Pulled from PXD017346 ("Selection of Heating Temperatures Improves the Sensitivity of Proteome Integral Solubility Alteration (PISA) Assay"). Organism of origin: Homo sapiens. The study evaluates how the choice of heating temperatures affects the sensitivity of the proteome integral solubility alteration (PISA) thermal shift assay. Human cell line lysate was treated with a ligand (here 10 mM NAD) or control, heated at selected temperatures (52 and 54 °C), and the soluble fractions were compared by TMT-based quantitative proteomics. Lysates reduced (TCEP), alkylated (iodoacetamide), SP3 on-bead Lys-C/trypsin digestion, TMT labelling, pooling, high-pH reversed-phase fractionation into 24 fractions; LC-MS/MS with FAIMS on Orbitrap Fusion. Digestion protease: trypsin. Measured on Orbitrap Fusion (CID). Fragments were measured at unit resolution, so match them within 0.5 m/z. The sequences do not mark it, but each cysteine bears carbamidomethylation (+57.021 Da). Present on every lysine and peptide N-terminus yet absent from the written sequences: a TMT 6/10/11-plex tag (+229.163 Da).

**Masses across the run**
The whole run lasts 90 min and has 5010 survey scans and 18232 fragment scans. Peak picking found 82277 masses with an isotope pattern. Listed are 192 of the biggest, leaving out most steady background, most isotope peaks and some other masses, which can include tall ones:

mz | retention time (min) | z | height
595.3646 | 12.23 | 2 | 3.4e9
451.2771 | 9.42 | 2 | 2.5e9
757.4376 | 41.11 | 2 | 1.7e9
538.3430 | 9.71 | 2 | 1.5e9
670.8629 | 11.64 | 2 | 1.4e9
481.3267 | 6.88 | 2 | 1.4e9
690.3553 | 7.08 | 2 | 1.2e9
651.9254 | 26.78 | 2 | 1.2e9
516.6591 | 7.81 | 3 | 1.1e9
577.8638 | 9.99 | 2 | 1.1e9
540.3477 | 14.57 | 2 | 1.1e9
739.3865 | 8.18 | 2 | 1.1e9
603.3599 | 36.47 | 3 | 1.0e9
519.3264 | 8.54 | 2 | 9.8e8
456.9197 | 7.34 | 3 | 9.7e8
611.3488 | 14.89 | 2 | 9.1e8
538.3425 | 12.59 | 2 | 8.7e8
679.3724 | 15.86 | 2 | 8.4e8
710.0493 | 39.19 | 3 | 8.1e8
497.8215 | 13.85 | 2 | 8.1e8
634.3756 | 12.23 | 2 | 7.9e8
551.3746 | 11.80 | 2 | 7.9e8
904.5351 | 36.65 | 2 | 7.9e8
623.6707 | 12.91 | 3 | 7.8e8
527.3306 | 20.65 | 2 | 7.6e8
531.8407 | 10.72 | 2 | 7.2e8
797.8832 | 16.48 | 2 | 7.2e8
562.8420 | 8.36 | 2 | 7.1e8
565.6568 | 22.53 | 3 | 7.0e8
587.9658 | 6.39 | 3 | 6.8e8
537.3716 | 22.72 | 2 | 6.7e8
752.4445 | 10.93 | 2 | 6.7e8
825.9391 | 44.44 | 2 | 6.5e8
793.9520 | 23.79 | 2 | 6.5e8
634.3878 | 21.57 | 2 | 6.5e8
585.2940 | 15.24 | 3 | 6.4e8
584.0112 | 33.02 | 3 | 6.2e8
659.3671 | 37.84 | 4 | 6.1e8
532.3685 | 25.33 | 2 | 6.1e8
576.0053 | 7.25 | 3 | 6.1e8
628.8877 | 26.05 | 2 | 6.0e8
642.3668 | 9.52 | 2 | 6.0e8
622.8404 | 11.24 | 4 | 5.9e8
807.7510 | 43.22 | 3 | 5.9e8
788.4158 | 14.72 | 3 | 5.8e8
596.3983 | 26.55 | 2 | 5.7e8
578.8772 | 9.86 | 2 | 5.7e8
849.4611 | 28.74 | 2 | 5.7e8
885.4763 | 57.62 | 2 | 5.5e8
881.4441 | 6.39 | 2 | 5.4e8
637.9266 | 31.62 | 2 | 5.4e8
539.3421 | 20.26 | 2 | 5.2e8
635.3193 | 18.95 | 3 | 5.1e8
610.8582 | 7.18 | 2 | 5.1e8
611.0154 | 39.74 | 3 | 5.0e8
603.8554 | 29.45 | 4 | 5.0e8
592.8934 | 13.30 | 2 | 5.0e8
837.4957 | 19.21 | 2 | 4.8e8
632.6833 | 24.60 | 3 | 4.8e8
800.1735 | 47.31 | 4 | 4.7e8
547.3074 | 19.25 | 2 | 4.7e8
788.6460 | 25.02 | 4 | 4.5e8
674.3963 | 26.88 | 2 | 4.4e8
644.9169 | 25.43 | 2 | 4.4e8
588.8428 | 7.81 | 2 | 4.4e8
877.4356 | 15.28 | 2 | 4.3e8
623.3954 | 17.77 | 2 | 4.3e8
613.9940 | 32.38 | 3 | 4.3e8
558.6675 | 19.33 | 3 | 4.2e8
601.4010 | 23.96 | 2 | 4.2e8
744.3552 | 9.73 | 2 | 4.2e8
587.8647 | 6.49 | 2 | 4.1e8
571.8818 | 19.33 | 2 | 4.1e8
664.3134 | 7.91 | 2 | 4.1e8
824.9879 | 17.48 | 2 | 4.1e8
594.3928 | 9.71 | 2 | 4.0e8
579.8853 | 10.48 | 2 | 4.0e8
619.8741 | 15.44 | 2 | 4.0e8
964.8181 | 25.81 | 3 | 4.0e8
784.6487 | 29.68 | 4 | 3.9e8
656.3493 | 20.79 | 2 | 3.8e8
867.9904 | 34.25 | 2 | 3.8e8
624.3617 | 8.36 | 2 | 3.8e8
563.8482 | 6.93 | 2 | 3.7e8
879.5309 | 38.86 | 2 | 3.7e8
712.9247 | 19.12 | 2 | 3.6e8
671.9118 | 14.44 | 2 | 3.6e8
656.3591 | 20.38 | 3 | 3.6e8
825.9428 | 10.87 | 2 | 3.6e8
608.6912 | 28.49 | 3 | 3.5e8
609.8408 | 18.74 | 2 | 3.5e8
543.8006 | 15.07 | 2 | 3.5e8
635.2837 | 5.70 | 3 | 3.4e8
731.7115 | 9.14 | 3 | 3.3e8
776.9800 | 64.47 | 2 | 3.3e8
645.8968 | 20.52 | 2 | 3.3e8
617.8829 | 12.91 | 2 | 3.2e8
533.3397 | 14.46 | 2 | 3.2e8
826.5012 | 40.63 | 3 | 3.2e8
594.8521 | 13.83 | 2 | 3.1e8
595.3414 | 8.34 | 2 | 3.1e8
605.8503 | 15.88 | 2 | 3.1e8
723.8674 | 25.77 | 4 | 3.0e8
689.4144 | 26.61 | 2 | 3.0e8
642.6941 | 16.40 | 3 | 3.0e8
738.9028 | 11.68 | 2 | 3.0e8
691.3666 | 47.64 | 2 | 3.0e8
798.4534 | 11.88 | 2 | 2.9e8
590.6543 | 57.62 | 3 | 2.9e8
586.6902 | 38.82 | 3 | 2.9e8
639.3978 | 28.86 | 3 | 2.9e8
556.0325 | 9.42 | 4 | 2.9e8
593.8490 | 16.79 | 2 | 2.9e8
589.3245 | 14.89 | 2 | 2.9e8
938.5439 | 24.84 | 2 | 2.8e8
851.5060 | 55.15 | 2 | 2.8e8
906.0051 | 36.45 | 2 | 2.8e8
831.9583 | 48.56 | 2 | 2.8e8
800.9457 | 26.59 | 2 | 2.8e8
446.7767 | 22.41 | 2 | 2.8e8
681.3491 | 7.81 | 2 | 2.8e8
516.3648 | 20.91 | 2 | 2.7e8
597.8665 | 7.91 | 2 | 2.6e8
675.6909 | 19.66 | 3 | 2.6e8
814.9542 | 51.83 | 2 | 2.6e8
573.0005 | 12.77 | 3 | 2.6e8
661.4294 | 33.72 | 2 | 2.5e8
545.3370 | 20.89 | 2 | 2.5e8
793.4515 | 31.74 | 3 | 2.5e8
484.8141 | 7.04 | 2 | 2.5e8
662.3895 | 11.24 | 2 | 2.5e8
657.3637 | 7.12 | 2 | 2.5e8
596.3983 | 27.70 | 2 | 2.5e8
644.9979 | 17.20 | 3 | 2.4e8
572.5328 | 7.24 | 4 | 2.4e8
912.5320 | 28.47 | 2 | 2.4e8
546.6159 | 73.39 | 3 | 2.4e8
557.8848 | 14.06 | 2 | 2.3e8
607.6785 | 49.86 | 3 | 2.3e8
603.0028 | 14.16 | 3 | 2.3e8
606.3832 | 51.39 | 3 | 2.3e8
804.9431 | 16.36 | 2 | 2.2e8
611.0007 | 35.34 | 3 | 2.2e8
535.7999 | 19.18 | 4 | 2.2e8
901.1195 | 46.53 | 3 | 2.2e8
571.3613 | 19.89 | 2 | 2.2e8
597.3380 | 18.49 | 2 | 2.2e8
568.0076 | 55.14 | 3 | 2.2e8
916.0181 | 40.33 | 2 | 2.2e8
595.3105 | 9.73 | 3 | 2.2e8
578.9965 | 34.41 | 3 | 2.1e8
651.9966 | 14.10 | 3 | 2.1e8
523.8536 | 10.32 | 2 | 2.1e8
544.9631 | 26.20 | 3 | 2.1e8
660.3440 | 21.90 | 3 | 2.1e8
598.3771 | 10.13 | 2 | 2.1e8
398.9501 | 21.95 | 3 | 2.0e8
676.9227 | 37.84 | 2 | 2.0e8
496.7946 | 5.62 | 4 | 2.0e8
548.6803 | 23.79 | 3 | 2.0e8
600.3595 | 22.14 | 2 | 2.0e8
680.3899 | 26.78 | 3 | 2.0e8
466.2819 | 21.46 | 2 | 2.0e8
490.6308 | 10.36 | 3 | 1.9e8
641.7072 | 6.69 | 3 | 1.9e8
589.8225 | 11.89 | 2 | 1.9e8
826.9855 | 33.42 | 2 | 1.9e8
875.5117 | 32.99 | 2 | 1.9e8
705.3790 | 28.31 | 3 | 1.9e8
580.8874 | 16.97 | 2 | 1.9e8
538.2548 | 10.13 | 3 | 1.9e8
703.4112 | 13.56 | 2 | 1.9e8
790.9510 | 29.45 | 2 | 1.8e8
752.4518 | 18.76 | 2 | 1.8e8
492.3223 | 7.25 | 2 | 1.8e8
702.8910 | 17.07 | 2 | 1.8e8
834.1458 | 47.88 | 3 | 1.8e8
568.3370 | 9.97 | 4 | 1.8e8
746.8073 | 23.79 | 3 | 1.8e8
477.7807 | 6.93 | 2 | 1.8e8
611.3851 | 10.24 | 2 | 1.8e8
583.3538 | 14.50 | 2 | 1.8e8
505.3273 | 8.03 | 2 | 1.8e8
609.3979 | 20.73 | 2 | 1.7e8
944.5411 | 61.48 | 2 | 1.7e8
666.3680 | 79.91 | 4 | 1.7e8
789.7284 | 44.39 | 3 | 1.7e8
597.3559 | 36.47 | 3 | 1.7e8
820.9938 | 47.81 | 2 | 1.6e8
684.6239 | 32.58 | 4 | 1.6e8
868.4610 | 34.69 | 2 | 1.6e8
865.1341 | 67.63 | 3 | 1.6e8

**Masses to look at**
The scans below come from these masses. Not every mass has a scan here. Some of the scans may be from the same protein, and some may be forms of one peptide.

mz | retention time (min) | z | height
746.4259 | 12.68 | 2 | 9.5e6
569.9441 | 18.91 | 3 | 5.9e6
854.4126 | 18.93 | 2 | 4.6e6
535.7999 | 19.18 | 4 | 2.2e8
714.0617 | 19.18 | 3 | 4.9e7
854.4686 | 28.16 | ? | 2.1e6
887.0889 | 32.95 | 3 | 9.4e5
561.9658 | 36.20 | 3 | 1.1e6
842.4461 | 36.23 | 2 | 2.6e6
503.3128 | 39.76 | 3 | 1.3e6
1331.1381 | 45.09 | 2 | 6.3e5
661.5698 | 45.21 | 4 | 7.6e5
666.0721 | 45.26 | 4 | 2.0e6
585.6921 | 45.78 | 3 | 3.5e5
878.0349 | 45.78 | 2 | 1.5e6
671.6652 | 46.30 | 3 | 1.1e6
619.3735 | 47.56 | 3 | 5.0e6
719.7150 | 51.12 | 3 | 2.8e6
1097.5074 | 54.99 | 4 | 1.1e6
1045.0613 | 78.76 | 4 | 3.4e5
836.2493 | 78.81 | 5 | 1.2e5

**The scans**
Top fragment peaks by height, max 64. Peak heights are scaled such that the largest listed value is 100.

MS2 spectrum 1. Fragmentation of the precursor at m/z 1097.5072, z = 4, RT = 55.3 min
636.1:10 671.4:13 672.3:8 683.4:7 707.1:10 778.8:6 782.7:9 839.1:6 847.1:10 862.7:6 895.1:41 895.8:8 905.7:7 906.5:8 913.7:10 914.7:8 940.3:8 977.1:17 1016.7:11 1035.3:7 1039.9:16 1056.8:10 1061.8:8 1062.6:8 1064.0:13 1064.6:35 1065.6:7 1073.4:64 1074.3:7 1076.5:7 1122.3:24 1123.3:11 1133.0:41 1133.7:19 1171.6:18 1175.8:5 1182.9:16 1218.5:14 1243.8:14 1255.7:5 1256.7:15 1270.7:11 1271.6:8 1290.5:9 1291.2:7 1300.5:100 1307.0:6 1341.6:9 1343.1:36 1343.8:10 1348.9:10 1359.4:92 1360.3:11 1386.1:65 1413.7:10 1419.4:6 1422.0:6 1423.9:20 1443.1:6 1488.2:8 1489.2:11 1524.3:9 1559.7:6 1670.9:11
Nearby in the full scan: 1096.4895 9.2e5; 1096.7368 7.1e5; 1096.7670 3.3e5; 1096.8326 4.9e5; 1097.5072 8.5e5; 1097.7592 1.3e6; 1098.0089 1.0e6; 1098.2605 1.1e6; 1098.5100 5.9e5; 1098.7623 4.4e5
Marked peaks: nothing assigned
Possible identities: no confident match

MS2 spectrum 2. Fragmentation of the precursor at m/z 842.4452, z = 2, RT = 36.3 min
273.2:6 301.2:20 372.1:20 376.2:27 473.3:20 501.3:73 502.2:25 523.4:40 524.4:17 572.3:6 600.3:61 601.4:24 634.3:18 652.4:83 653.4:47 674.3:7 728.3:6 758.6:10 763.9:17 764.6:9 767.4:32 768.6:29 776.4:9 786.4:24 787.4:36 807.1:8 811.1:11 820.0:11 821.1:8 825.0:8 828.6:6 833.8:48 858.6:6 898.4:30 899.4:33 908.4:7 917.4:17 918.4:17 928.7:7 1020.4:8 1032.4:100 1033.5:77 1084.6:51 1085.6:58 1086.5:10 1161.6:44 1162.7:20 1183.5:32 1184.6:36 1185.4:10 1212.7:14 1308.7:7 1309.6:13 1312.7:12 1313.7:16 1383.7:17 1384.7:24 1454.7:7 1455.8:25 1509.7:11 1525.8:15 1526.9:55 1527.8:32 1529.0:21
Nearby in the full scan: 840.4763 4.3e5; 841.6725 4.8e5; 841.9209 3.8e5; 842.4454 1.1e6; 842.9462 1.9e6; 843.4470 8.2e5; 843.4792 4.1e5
Marked peaks: [(376.2, "y_1"), (523.4, "y_2"), (652.4, "y_3"), (767.4, "y_4"), (898.4, "y_5"), (1084.6, "y_6"), (1183.5, "y_7"), (1312.7, "y_8"), (1383.7, "y_9"), (301.2, "b_1"), (372.1, "b_2"), (501.3, "b_3"), (600.3, "b_4"), (786.4, "b_5"), (917.4, "b_6"), (1032.4, "b_7"), (1161.6, "b_8"), (1308.7, "b_9"), (634.3, "y_3-H2O"), (899.4, "b_6-H2O"), (273.2, "a_1"), (473.3, "a_3"), (572.3, "a_4"), (833.8, "parent-H2O 2+"), (502.2, "b_3 13C"), (524.4, "y_2 13C"), (601.4, "b_4 13C"), (653.4, "y_3 13C"), (1033.5, "b_7 13C"), (1162.7, "b_8 13C")]
Possible identities:
1) AAEVWMDEFK	very high

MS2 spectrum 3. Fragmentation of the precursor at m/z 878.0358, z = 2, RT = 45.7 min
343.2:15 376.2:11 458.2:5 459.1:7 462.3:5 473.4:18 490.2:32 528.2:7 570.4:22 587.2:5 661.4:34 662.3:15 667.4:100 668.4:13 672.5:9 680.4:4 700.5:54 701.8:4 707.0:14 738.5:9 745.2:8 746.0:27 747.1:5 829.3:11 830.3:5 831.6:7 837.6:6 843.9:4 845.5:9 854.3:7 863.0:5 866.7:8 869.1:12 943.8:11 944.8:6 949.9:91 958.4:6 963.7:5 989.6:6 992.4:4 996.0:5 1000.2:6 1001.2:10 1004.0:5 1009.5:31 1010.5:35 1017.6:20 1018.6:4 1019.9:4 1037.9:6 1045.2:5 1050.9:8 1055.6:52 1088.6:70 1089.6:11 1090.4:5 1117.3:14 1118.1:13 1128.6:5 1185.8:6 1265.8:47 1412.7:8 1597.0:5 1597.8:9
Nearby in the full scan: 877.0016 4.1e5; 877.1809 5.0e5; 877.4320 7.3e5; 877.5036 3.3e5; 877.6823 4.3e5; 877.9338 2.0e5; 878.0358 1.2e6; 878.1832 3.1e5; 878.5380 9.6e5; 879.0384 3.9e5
Marked peaks: [(376.2, "y_1"), (473.4, "y_2"), (570.4, "y_3"), (667.4, "y_4"), (738.5, "y_5"), (1055.6, "y_8"), (528.2, "y_8 2+"), (1265.8, "y_10"), (1412.7, "y_11"), (707.0, "y_11 2+"), (343.2, "b_1"), (490.2, "b_2"), (587.2, "b_3"), (700.5, "b_4"), (1017.6, "b_7"), (1088.6, "b_8"), (1185.8, "b_9"), (462.3, "a_2"), (672.5, "a_4"), (989.6, "a_7"), (869.1, "parent-H2O 2+"), (668.4, "y_4 13C"), (1018.6, "b_7 13C"), (1089.6, "b_8 13C")]
Possible identities:
1) LFPLPGYAPPPK	very high

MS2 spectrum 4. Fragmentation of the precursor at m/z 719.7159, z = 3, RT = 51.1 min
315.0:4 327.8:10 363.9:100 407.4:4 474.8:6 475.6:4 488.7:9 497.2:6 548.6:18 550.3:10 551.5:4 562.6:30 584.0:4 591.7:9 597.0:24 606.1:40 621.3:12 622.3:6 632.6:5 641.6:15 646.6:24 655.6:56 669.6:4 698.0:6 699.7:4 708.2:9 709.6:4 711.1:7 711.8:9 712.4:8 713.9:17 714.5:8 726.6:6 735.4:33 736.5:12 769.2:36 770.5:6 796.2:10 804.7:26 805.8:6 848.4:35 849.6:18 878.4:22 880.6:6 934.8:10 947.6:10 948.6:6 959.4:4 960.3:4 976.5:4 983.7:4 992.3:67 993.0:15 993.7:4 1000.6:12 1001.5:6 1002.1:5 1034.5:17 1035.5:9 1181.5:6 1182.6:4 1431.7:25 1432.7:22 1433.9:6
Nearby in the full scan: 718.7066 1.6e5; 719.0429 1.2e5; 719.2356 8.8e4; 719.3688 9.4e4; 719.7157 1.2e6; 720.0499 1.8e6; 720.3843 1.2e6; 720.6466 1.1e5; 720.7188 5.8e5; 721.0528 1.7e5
Marked peaks: [(550.3, "y_4"), (621.3, "y_5"), (735.4, "y_6"), (848.4, "y_7"), (947.6, "y_8"), (474.8, "y_8 2+"), (1034.5, "y_9"), (1181.5, "y_10"), (591.7, "y_10 2+"), (1431.7, "y_12"), (363.9, "b_4 2+"), (407.4, "b_5 2+"), (976.5, "b_6"), (488.7, "b_6 2+"), (562.6, "b_7 2+"), (606.1, "b_8 2+"), (655.6, "b_9 2+"), (711.8, "b_10 2+"), (769.2, "b_11 2+"), (804.7, "b_12 2+"), (878.4, "b_13 2+"), (934.8, "b_14 2+"), (992.3, "b_15 2+"), (497.2, "b_2-NH3"), (959.4, "b_6-NH3"), (597.0, "b_8-H2O 2+"), (713.9, "parent-H2O 3+"), (622.3, "y_5 13C"), (736.5, "y_6 13C"), (849.6, "y_7 13C"), (948.6, "y_8 13C"), (1035.5, "y_9 13C"), (1182.6, "y_10 13C"), (1432.7, "y_12 13C")]
Possible identities:
1) RQPDSYFSVLNAFIDR	very high

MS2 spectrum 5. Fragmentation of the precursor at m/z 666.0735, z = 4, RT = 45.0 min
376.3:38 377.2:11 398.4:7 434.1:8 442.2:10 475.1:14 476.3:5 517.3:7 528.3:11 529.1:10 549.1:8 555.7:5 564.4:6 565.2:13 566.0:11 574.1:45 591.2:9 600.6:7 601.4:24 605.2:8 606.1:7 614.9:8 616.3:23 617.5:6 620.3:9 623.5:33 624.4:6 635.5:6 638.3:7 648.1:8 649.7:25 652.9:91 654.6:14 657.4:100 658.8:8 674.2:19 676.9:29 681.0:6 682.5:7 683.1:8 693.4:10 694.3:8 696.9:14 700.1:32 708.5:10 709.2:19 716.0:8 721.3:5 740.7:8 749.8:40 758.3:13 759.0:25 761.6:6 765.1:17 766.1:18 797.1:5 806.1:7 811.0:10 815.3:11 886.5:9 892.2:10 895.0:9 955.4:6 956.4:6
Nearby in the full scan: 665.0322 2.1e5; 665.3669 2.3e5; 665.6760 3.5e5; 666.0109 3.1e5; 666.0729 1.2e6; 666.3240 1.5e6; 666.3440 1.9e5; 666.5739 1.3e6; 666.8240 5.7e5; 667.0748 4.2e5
Marked peaks: [(549.1, "y_4"), (620.3, "y_5"), (721.3, "y_6"), (614.9, "y_10 2+"), (758.3, "y_13 2+"), (815.3, "y_14 2+"), (895.0, "y_15 2+"), (442.2, "b_2"), (616.3, "b_4"), (623.5, "b_9 2+"), (674.2, "b_10 2+"), (708.5, "b_11-H2O 2+ or y_12 2+"), (617.5, "b_4 13C")]
Possible identities:
1) LVSSPCCIVTSTYGWTANMER	very high

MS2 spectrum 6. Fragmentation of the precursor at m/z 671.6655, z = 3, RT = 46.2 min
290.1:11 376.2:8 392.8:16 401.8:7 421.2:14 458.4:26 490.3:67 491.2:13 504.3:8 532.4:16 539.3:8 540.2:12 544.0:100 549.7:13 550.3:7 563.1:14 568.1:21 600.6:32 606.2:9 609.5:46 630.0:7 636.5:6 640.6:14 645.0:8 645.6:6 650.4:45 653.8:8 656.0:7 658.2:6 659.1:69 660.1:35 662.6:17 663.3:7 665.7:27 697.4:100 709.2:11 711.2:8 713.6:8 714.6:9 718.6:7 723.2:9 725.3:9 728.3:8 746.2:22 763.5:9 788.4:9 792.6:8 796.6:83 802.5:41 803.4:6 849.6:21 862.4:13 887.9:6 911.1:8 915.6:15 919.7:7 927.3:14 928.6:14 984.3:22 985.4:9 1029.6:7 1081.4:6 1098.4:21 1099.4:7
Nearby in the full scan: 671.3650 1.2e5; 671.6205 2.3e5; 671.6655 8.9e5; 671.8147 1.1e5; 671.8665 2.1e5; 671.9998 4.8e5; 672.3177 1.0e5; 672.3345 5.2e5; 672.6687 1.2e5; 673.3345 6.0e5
Marked peaks: [(290.1, "y_2"), (421.2, "y_3"), (568.1, "y_4"), (697.4, "y_5"), (927.3, "y_7"), (984.3, "y_8"), (1098.4, "y_9"), (549.7, "y_9 2+"), (606.2, "y_10 2+"), (490.3, "b_2"), (802.5, "b_6"), (915.6, "b_7"), (1029.6, "b_8"), (544.0, "b_9 2+"), (609.5, "b_10 2+"), (659.1, "b_11 2+"), (862.4, "b_14 2+"), (1081.4, "y_9-NH3"), (600.6, "b_10-H2O 2+"), (911.1, "b_15-H2O 2+"), (796.6, "b_13 2+ or y_6"), (665.7, "parent-H2O 3+"), (491.2, "b_2 13C"), (803.4, "b_6 13C"), (985.4, "y_8 13C"), (1099.4, "y_9 13C")]
Possible identities:
1) FIPGSALNGMVEM[Oxidation]MDR	moderate
2) FIPGSALNGMVEMM[Oxidation]DR	very low

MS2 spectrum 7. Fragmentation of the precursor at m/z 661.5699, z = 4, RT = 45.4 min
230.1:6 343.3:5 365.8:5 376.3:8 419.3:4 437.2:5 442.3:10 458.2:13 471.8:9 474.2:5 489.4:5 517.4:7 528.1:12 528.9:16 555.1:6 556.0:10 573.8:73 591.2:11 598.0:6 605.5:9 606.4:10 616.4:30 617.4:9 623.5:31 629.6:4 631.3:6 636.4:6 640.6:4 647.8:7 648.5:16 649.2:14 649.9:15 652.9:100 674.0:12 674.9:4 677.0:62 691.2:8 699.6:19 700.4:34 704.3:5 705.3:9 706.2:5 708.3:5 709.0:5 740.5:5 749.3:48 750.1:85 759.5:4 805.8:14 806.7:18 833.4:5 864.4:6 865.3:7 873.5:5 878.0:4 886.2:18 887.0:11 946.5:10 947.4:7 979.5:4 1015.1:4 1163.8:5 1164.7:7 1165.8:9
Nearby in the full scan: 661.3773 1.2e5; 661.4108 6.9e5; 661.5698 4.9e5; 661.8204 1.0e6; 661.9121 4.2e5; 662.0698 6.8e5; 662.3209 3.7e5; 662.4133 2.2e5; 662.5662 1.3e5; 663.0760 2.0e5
Marked peaks: [(946.5, "y_8"), (699.6, "y_12 2+"), (749.3, "y_13 2+"), (805.8, "y_14 2+"), (886.2, "y_15 2+"), (343.3, "b_1"), (442.3, "b_2"), (616.4, "b_4"), (873.5, "b_6"), (573.8, "b_8 2+"), (623.5, "b_9 2+"), (674.0, "b_10 2+"), (878.0, "b_14 2+"), (617.4, "b_4 13C"), (947.4, "y_8 13C")]
Possible identities:
1) LVSSPCCIVTSTYGWT[Dehydrated]ANMER	very low
2) LVSSPCCIVTS[Dehydrated]TYGWTANMER	very low
3) LVSSPCCIVTST[Dehydrated]YGWTANMER	very low
4) LVSSPCCIVTSTYGWTANME[Dehydrated]R	very low

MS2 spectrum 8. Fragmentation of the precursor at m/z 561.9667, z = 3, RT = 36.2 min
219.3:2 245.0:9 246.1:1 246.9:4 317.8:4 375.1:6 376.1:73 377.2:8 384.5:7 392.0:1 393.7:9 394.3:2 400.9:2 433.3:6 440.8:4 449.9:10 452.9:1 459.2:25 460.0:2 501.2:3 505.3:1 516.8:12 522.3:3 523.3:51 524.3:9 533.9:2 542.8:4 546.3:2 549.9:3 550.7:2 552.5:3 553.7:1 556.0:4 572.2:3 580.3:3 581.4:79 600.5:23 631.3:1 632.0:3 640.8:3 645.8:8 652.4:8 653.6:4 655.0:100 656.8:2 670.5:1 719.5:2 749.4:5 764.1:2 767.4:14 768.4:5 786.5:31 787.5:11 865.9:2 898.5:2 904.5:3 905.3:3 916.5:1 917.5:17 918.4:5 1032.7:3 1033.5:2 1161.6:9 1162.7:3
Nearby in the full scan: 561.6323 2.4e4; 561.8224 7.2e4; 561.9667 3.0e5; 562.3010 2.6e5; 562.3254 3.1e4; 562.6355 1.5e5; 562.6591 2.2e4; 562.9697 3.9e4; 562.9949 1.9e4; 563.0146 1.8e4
Same neutral mass as scan 2, at another charge and at about the same time. Shared peaks include scan 2's b_5, b_6, b_8, y_1, y_2, y_3, y_4 and y_5.
Marked peaks: [(376.1, "y_1"), (523.3, "y_2"), (652.4, "y_3"), (767.4, "y_4"), (898.5, "y_5"), (449.9, "y_5 2+"), (542.8, "y_6 2+"), (501.2, "b_3"), (600.5, "b_4"), (786.5, "b_5"), (393.7, "b_5 2+"), (917.5, "b_6"), (459.2, "b_6 2+"), (516.8, "b_7 2+"), (1161.6, "b_8"), (581.4, "b_8 2+"), (655.0, "b_9 2+"), (749.4, "y_4-H2O"), (440.8, "y_5-H2O 2+"), (533.9, "y_6-H2O 2+"), (645.8, "b_9-H2O 2+"), (377.2, "y_1 13C"), (524.3, "y_2 13C"), (653.6, "y_3 13C"), (768.4, "y_4 13C"), (787.5, "b_5 13C"), (918.4, "b_6 13C"), (1162.7, "b_8 13C")]
Possible identities:
1) AAEVWMDEFK	very high

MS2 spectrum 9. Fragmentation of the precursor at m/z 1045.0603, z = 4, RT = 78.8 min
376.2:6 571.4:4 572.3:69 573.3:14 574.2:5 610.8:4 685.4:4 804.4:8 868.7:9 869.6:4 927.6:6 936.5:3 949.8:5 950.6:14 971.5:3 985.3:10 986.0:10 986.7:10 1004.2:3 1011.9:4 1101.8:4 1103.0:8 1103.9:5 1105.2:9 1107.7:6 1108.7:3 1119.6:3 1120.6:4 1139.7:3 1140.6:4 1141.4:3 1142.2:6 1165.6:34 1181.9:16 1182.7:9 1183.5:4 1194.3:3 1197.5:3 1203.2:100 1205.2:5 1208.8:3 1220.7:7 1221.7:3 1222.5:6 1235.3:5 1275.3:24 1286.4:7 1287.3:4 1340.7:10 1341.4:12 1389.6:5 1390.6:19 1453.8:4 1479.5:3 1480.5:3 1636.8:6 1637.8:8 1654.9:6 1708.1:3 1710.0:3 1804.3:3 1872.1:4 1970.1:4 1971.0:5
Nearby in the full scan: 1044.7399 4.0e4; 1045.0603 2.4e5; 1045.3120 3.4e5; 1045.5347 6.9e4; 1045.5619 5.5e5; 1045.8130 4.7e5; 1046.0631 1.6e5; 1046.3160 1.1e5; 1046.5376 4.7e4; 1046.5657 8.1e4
Marked peaks: [(376.2, "y_1"), (572.3, "y_3"), (685.4, "y_4"), (1286.4, "y_22 2+"), (1479.5, "y_26 2+"), (1107.7, "b_8"), (1220.7, "b_9"), (868.7, "b_14 2+"), (1970.1, "b_16"), (985.3, "b_16 2+"), (1340.7, "b_23 2+"), (1453.8, "b_25 2+"), (1139.7, "y_9-NH3"), (1181.9, "b_20-H2O 2+"), (573.3, "y_3 13C"), (1108.7, "b_8 13C"), (1971.0, "b_16 13C")]
Possible identities:
1) YTLNDTGLLGDDVEYAPLTVSVIVQDEGVDAIPVK	high

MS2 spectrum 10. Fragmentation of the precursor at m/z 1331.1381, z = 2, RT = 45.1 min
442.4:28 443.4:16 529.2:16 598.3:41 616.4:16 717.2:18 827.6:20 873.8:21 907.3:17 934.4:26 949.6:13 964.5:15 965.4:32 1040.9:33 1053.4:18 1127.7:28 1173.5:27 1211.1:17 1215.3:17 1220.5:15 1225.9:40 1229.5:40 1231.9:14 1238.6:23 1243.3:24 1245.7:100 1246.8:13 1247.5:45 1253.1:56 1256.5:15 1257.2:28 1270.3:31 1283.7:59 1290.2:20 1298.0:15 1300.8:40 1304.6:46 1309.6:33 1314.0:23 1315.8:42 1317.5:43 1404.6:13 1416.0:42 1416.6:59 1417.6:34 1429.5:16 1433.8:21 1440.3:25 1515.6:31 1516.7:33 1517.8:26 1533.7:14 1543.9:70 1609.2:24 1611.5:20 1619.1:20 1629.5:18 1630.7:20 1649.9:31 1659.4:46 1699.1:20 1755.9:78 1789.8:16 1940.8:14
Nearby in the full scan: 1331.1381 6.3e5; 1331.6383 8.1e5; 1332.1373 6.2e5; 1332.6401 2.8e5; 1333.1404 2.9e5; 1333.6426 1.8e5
Marked peaks: [(964.5, "y_8"), (1127.7, "y_9"), (1416.6, "y_12"), (1515.6, "y_13"), (442.4, "b_2"), (529.2, "b_3"), (616.4, "b_4"), (1245.7, "b_9"), (1433.8, "b_11"), (1246.8, "b_9 13C"), (1417.6, "y_12 13C")]
Possible identities:
1) LVSSPCCIVTSTYGWTANMER	very high

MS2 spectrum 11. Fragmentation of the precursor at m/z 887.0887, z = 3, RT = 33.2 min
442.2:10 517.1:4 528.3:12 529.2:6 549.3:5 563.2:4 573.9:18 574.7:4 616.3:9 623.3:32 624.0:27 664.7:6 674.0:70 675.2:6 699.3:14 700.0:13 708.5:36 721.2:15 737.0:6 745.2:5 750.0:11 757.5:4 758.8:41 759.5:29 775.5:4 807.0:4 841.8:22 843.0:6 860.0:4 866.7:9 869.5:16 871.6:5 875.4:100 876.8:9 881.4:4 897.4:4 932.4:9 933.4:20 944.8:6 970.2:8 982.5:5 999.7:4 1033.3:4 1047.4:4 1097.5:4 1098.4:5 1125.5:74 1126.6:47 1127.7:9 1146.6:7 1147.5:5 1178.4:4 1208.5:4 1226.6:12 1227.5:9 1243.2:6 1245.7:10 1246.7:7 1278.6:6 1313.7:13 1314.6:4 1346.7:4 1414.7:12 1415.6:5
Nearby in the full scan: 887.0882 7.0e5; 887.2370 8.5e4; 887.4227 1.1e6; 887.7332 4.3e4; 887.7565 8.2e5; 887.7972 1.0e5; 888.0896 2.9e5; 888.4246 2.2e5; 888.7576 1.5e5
Marked peaks: nothing assigned
Possible identities: no peptide assigned

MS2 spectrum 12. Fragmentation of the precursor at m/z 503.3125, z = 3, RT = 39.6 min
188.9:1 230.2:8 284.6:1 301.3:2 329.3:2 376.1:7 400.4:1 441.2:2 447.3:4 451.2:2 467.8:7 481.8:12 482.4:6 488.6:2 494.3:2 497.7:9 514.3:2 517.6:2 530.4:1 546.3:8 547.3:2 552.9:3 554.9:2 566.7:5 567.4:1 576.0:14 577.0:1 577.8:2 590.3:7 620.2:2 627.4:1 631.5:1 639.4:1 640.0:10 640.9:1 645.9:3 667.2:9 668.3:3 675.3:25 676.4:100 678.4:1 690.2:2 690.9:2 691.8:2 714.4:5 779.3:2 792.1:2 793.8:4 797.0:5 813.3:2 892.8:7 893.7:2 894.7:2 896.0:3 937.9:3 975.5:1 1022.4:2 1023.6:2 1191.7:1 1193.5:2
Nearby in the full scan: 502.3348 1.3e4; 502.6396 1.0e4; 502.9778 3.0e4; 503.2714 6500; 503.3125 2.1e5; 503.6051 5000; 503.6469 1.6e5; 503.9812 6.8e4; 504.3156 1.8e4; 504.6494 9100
Marked peaks: [(447.3, "y_2"), (546.3, "y_3"), (497.7, "y_7 2+"), (554.9, "y_8 2+"), (590.3, "y_9 2+"), (514.3, "b_3"), (481.8, "b_7 2+"), (566.7, "b_9 2+"), (301.3, "a_1"), (547.3, "y_3 13C")]
Possible identities:
1) VANIIAEVAK with a sodium ion in place of a proton (+21.982 Da) (unlocalised)	low

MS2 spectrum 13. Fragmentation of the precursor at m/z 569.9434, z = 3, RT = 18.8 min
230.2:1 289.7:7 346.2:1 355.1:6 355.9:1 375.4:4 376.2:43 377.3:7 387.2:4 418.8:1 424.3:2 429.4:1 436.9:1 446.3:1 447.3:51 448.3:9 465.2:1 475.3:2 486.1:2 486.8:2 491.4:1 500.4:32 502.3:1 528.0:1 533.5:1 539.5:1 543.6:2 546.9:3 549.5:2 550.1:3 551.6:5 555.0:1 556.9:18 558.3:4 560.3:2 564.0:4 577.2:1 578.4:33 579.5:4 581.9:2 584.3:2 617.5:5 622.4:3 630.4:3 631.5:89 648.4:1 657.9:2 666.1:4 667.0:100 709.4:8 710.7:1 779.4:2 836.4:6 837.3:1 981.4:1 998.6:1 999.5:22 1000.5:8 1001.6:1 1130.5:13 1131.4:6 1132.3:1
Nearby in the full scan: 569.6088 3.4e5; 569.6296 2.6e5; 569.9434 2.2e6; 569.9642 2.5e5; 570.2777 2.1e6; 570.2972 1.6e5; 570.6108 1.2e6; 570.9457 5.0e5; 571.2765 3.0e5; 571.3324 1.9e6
Marked peaks: [(376.2, "y_1"), (447.3, "y_2"), (578.4, "y_3"), (289.7, "y_3 2+"), (709.4, "y_4"), (779.4, "b_5"), (836.4, "b_6"), (999.5, "b_7"), (500.4, "b_7 2+"), (1130.5, "b_8"), (631.5, "b_9 2+"), (667.0, "b_10 2+"), (560.3, "y_3-H2O"), (630.4, "b_4-H2O"), (556.9, "b_8-H2O 2+"), (622.4, "b_9-H2O 2+"), (564.0, "parent-H2O 3+"), (377.3, "y_1 13C"), (448.3, "y_2 13C"), (579.5, "y_3 13C"), (837.3, "b_6 13C"), (1000.5, "b_7 13C"), (1131.4, "b_8 13C")]
Possible identities:
1) DN[Deamidated]STMGYMMAK	high

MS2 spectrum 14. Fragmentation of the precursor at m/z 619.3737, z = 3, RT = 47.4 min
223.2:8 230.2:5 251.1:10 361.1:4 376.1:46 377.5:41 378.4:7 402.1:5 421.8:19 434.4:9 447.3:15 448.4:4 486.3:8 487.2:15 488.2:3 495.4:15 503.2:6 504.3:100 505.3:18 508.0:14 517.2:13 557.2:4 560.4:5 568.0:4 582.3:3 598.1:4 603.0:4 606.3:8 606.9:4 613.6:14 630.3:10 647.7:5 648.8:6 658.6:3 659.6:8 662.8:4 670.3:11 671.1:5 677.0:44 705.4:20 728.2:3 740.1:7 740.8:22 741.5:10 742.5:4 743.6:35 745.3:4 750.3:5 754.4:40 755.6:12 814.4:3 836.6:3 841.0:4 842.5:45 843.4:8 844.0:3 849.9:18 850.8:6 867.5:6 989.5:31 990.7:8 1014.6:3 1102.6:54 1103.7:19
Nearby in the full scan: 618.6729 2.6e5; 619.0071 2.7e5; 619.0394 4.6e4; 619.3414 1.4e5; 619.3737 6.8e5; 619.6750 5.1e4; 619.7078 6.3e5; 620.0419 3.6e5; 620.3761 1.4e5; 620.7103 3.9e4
Marked peaks: [(376.1, "y_1"), (504.3, "y_2"), (754.4, "y_4"), (867.5, "y_5"), (434.4, "y_5 2+"), (1014.6, "y_6"), (508.0, "y_6 2+"), (670.3, "y_9 2+"), (447.3, "y_9 3+"), (402.1, "b_2"), (517.2, "b_3"), (630.3, "b_4"), (743.6, "b_5"), (842.5, "b_6"), (421.8, "b_6 2+"), (989.5, "b_7"), (495.4, "b_7 2+"), (1102.6, "b_8"), (677.0, "b_10 2+"), (740.8, "b_11 2+"), (487.2, "y_2-NH3"), (488.2, "y_2-NH3 13C"), (505.3, "y_2 13C"), (755.6, "y_4 13C"), (843.4, "b_6 13C"), (990.7, "b_7 13C"), (1103.7, "b_8 13C")]
Possible identities:
1) GDDLIVFLHIQK	very high

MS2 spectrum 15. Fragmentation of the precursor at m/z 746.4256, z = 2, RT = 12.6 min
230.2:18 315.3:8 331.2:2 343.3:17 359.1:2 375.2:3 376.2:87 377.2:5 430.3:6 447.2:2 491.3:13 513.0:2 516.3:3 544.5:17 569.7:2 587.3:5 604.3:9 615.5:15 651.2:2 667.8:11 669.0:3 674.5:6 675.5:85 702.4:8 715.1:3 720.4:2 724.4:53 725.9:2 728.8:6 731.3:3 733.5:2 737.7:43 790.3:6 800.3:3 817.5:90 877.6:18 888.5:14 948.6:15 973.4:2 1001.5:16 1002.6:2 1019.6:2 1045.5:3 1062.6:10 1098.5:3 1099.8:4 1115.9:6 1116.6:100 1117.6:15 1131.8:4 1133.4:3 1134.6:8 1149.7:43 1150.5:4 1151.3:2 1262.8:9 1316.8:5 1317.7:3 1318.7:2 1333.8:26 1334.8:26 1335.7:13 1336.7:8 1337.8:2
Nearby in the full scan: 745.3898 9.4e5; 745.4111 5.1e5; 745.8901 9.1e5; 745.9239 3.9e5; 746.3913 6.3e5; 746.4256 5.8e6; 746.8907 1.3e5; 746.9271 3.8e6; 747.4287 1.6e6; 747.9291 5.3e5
Marked peaks: [(376.2, "y_1"), (491.3, "y_2"), (604.3, "y_3"), (675.5, "y_4"), (790.3, "y_5"), (877.6, "y_6"), (948.6, "y_7"), (1062.6, "y_8"), (1149.7, "y_9"), (343.3, "b_1"), (430.3, "b_2"), (544.5, "b_3"), (615.5, "b_4"), (702.4, "b_5"), (817.5, "b_6"), (888.5, "b_7"), (1001.5, "b_8"), (1116.6, "b_9"), (1045.5, "y_8-NH3"), (1131.8, "y_9-H2O"), (800.3, "b_6-NH3"), (1098.5, "b_9-H2O"), (315.3, "a_1"), (516.3, "a_3"), (674.5, "a_5"), (737.7, "parent-H2O 2+"), (377.2, "y_1 13C"), (1002.6, "b_8 13C"), (1117.6, "b_9 13C"), (1150.5, "y_9 13C")]
Possible identities:
1) ISNASDALDK	very high

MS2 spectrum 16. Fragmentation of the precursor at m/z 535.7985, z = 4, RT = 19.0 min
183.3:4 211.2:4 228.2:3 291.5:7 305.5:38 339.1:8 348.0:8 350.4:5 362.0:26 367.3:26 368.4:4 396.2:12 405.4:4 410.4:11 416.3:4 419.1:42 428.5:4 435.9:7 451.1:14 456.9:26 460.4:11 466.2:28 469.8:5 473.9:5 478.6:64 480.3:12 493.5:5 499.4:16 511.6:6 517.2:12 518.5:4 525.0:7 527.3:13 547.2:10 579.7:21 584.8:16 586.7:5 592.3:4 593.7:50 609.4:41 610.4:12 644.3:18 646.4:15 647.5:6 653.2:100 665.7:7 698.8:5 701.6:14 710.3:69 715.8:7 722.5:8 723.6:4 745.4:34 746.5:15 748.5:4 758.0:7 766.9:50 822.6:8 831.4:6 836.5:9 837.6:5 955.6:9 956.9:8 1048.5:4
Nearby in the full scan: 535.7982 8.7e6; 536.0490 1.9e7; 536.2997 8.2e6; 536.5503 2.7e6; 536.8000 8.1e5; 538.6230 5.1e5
Marked peaks: [(416.3, "y_3"), (517.2, "y_4"), (646.4, "y_5"), (745.4, "y_6"), (955.6, "y_8"), (478.6, "y_8 2+"), (547.2, "y_9 2+"), (653.2, "y_11 2+"), (710.3, "y_12 2+"), (766.9, "y_13 2+"), (367.3, "b_1"), (480.3, "b_2"), (609.4, "b_3"), (305.5, "b_3 2+"), (722.5, "b_4"), (362.0, "b_4 2+"), (836.5, "b_5"), (419.1, "b_5 2+"), (1048.5, "b_7"), (593.7, "b_8 2+"), (396.2, "b_8 3+"), (466.2, "b_10 3+"), (644.3, "y_11-NH3 2+ or y_11-H2O 2+"), (368.4, "b_1 13C"), (610.4, "b_3 13C"), (647.5, "y_5 13C"), (723.6, "b_4 13C"), (746.5, "y_6 13C"), (837.6, "b_5 13C")]
Possible identities:
1) HLEINPDHPIVETLRQ	very high

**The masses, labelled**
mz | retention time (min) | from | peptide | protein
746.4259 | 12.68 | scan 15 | ISNASDALDK | HSP90AB1 (or a close relative)
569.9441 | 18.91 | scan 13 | DN[Deamidated]STMGYMMAK | HSP90AB1 (or a close relative)
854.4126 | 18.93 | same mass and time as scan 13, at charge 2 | DN[Deamidated]STMGYMMAK | HSP90AB1 (or a close relative)
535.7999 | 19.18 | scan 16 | HLEINPDHPIVETLRQ | HSP90AB1
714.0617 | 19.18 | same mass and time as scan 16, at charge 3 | HLEINPDHPIVETLRQ | HSP90AB1
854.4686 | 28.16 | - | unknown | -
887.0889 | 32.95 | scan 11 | unknown | -
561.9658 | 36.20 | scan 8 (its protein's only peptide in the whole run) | AAEVWMDEFK | GALNT12 (rests on one peptide)
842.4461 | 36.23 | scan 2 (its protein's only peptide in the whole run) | AAEVWMDEFK | GALNT12 (rests on one peptide)
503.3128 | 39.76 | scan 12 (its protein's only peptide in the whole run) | VANIIAEVAK with a sodium ion in place of a proton (+21.982 Da) (unlocalised) (only a guess) | RAP1GDS1, if the peptide is right (rests on one peptide)
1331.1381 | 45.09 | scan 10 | LVSSPCCIVTSTYGWTANMER | HSP90AB1
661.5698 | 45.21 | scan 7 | LVSSPCCIVTSTYGWT[Dehydrated]ANMER (only a guess) | HSP90AB1, if the peptide is right
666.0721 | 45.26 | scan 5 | LVSSPCCIVTSTYGWTANMER | HSP90AB1
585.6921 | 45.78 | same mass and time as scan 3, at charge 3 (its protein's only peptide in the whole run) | LFPLPGYAPPPK | PIAS2 (rests on one peptide)
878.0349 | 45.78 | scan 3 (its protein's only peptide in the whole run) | LFPLPGYAPPPK | PIAS2 (rests on one peptide)
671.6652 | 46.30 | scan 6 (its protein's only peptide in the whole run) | FIPGSALNGMVEM[Oxidation]MDR (site uncertain) | IARS2 (rests on one peptide)
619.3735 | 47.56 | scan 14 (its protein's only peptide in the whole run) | GDDLIVFLHIQK | HS6ST2 (rests on one peptide)
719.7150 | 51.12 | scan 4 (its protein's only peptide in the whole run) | RQPDSYFSVLNAFIDR | ATG4B (rests on one peptide)
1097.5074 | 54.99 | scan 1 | unknown | -
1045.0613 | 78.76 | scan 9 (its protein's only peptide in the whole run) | YTLNDTGLLGDDVEYAPLTVSVIVQDEGVDAIPVK | PLXNB2 (rests on one peptide)
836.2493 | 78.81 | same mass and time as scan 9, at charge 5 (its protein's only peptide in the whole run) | YTLNDTGLLGDDVEYAPLTVSVIVQDEGVDAIPVK | PLXNB2 (rests on one peptide)

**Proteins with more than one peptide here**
- Scans 5, 10, 13, 15 and 16: 4 peptides of Heat shock protein HSP 90-beta (HSP90AB1, P08238). These scans cover residues 44-53, 584-604, 613-623 and 625-640 of its 724 residues. 2 of the peptides could also come from a close relative. Scan 7 may belong here too.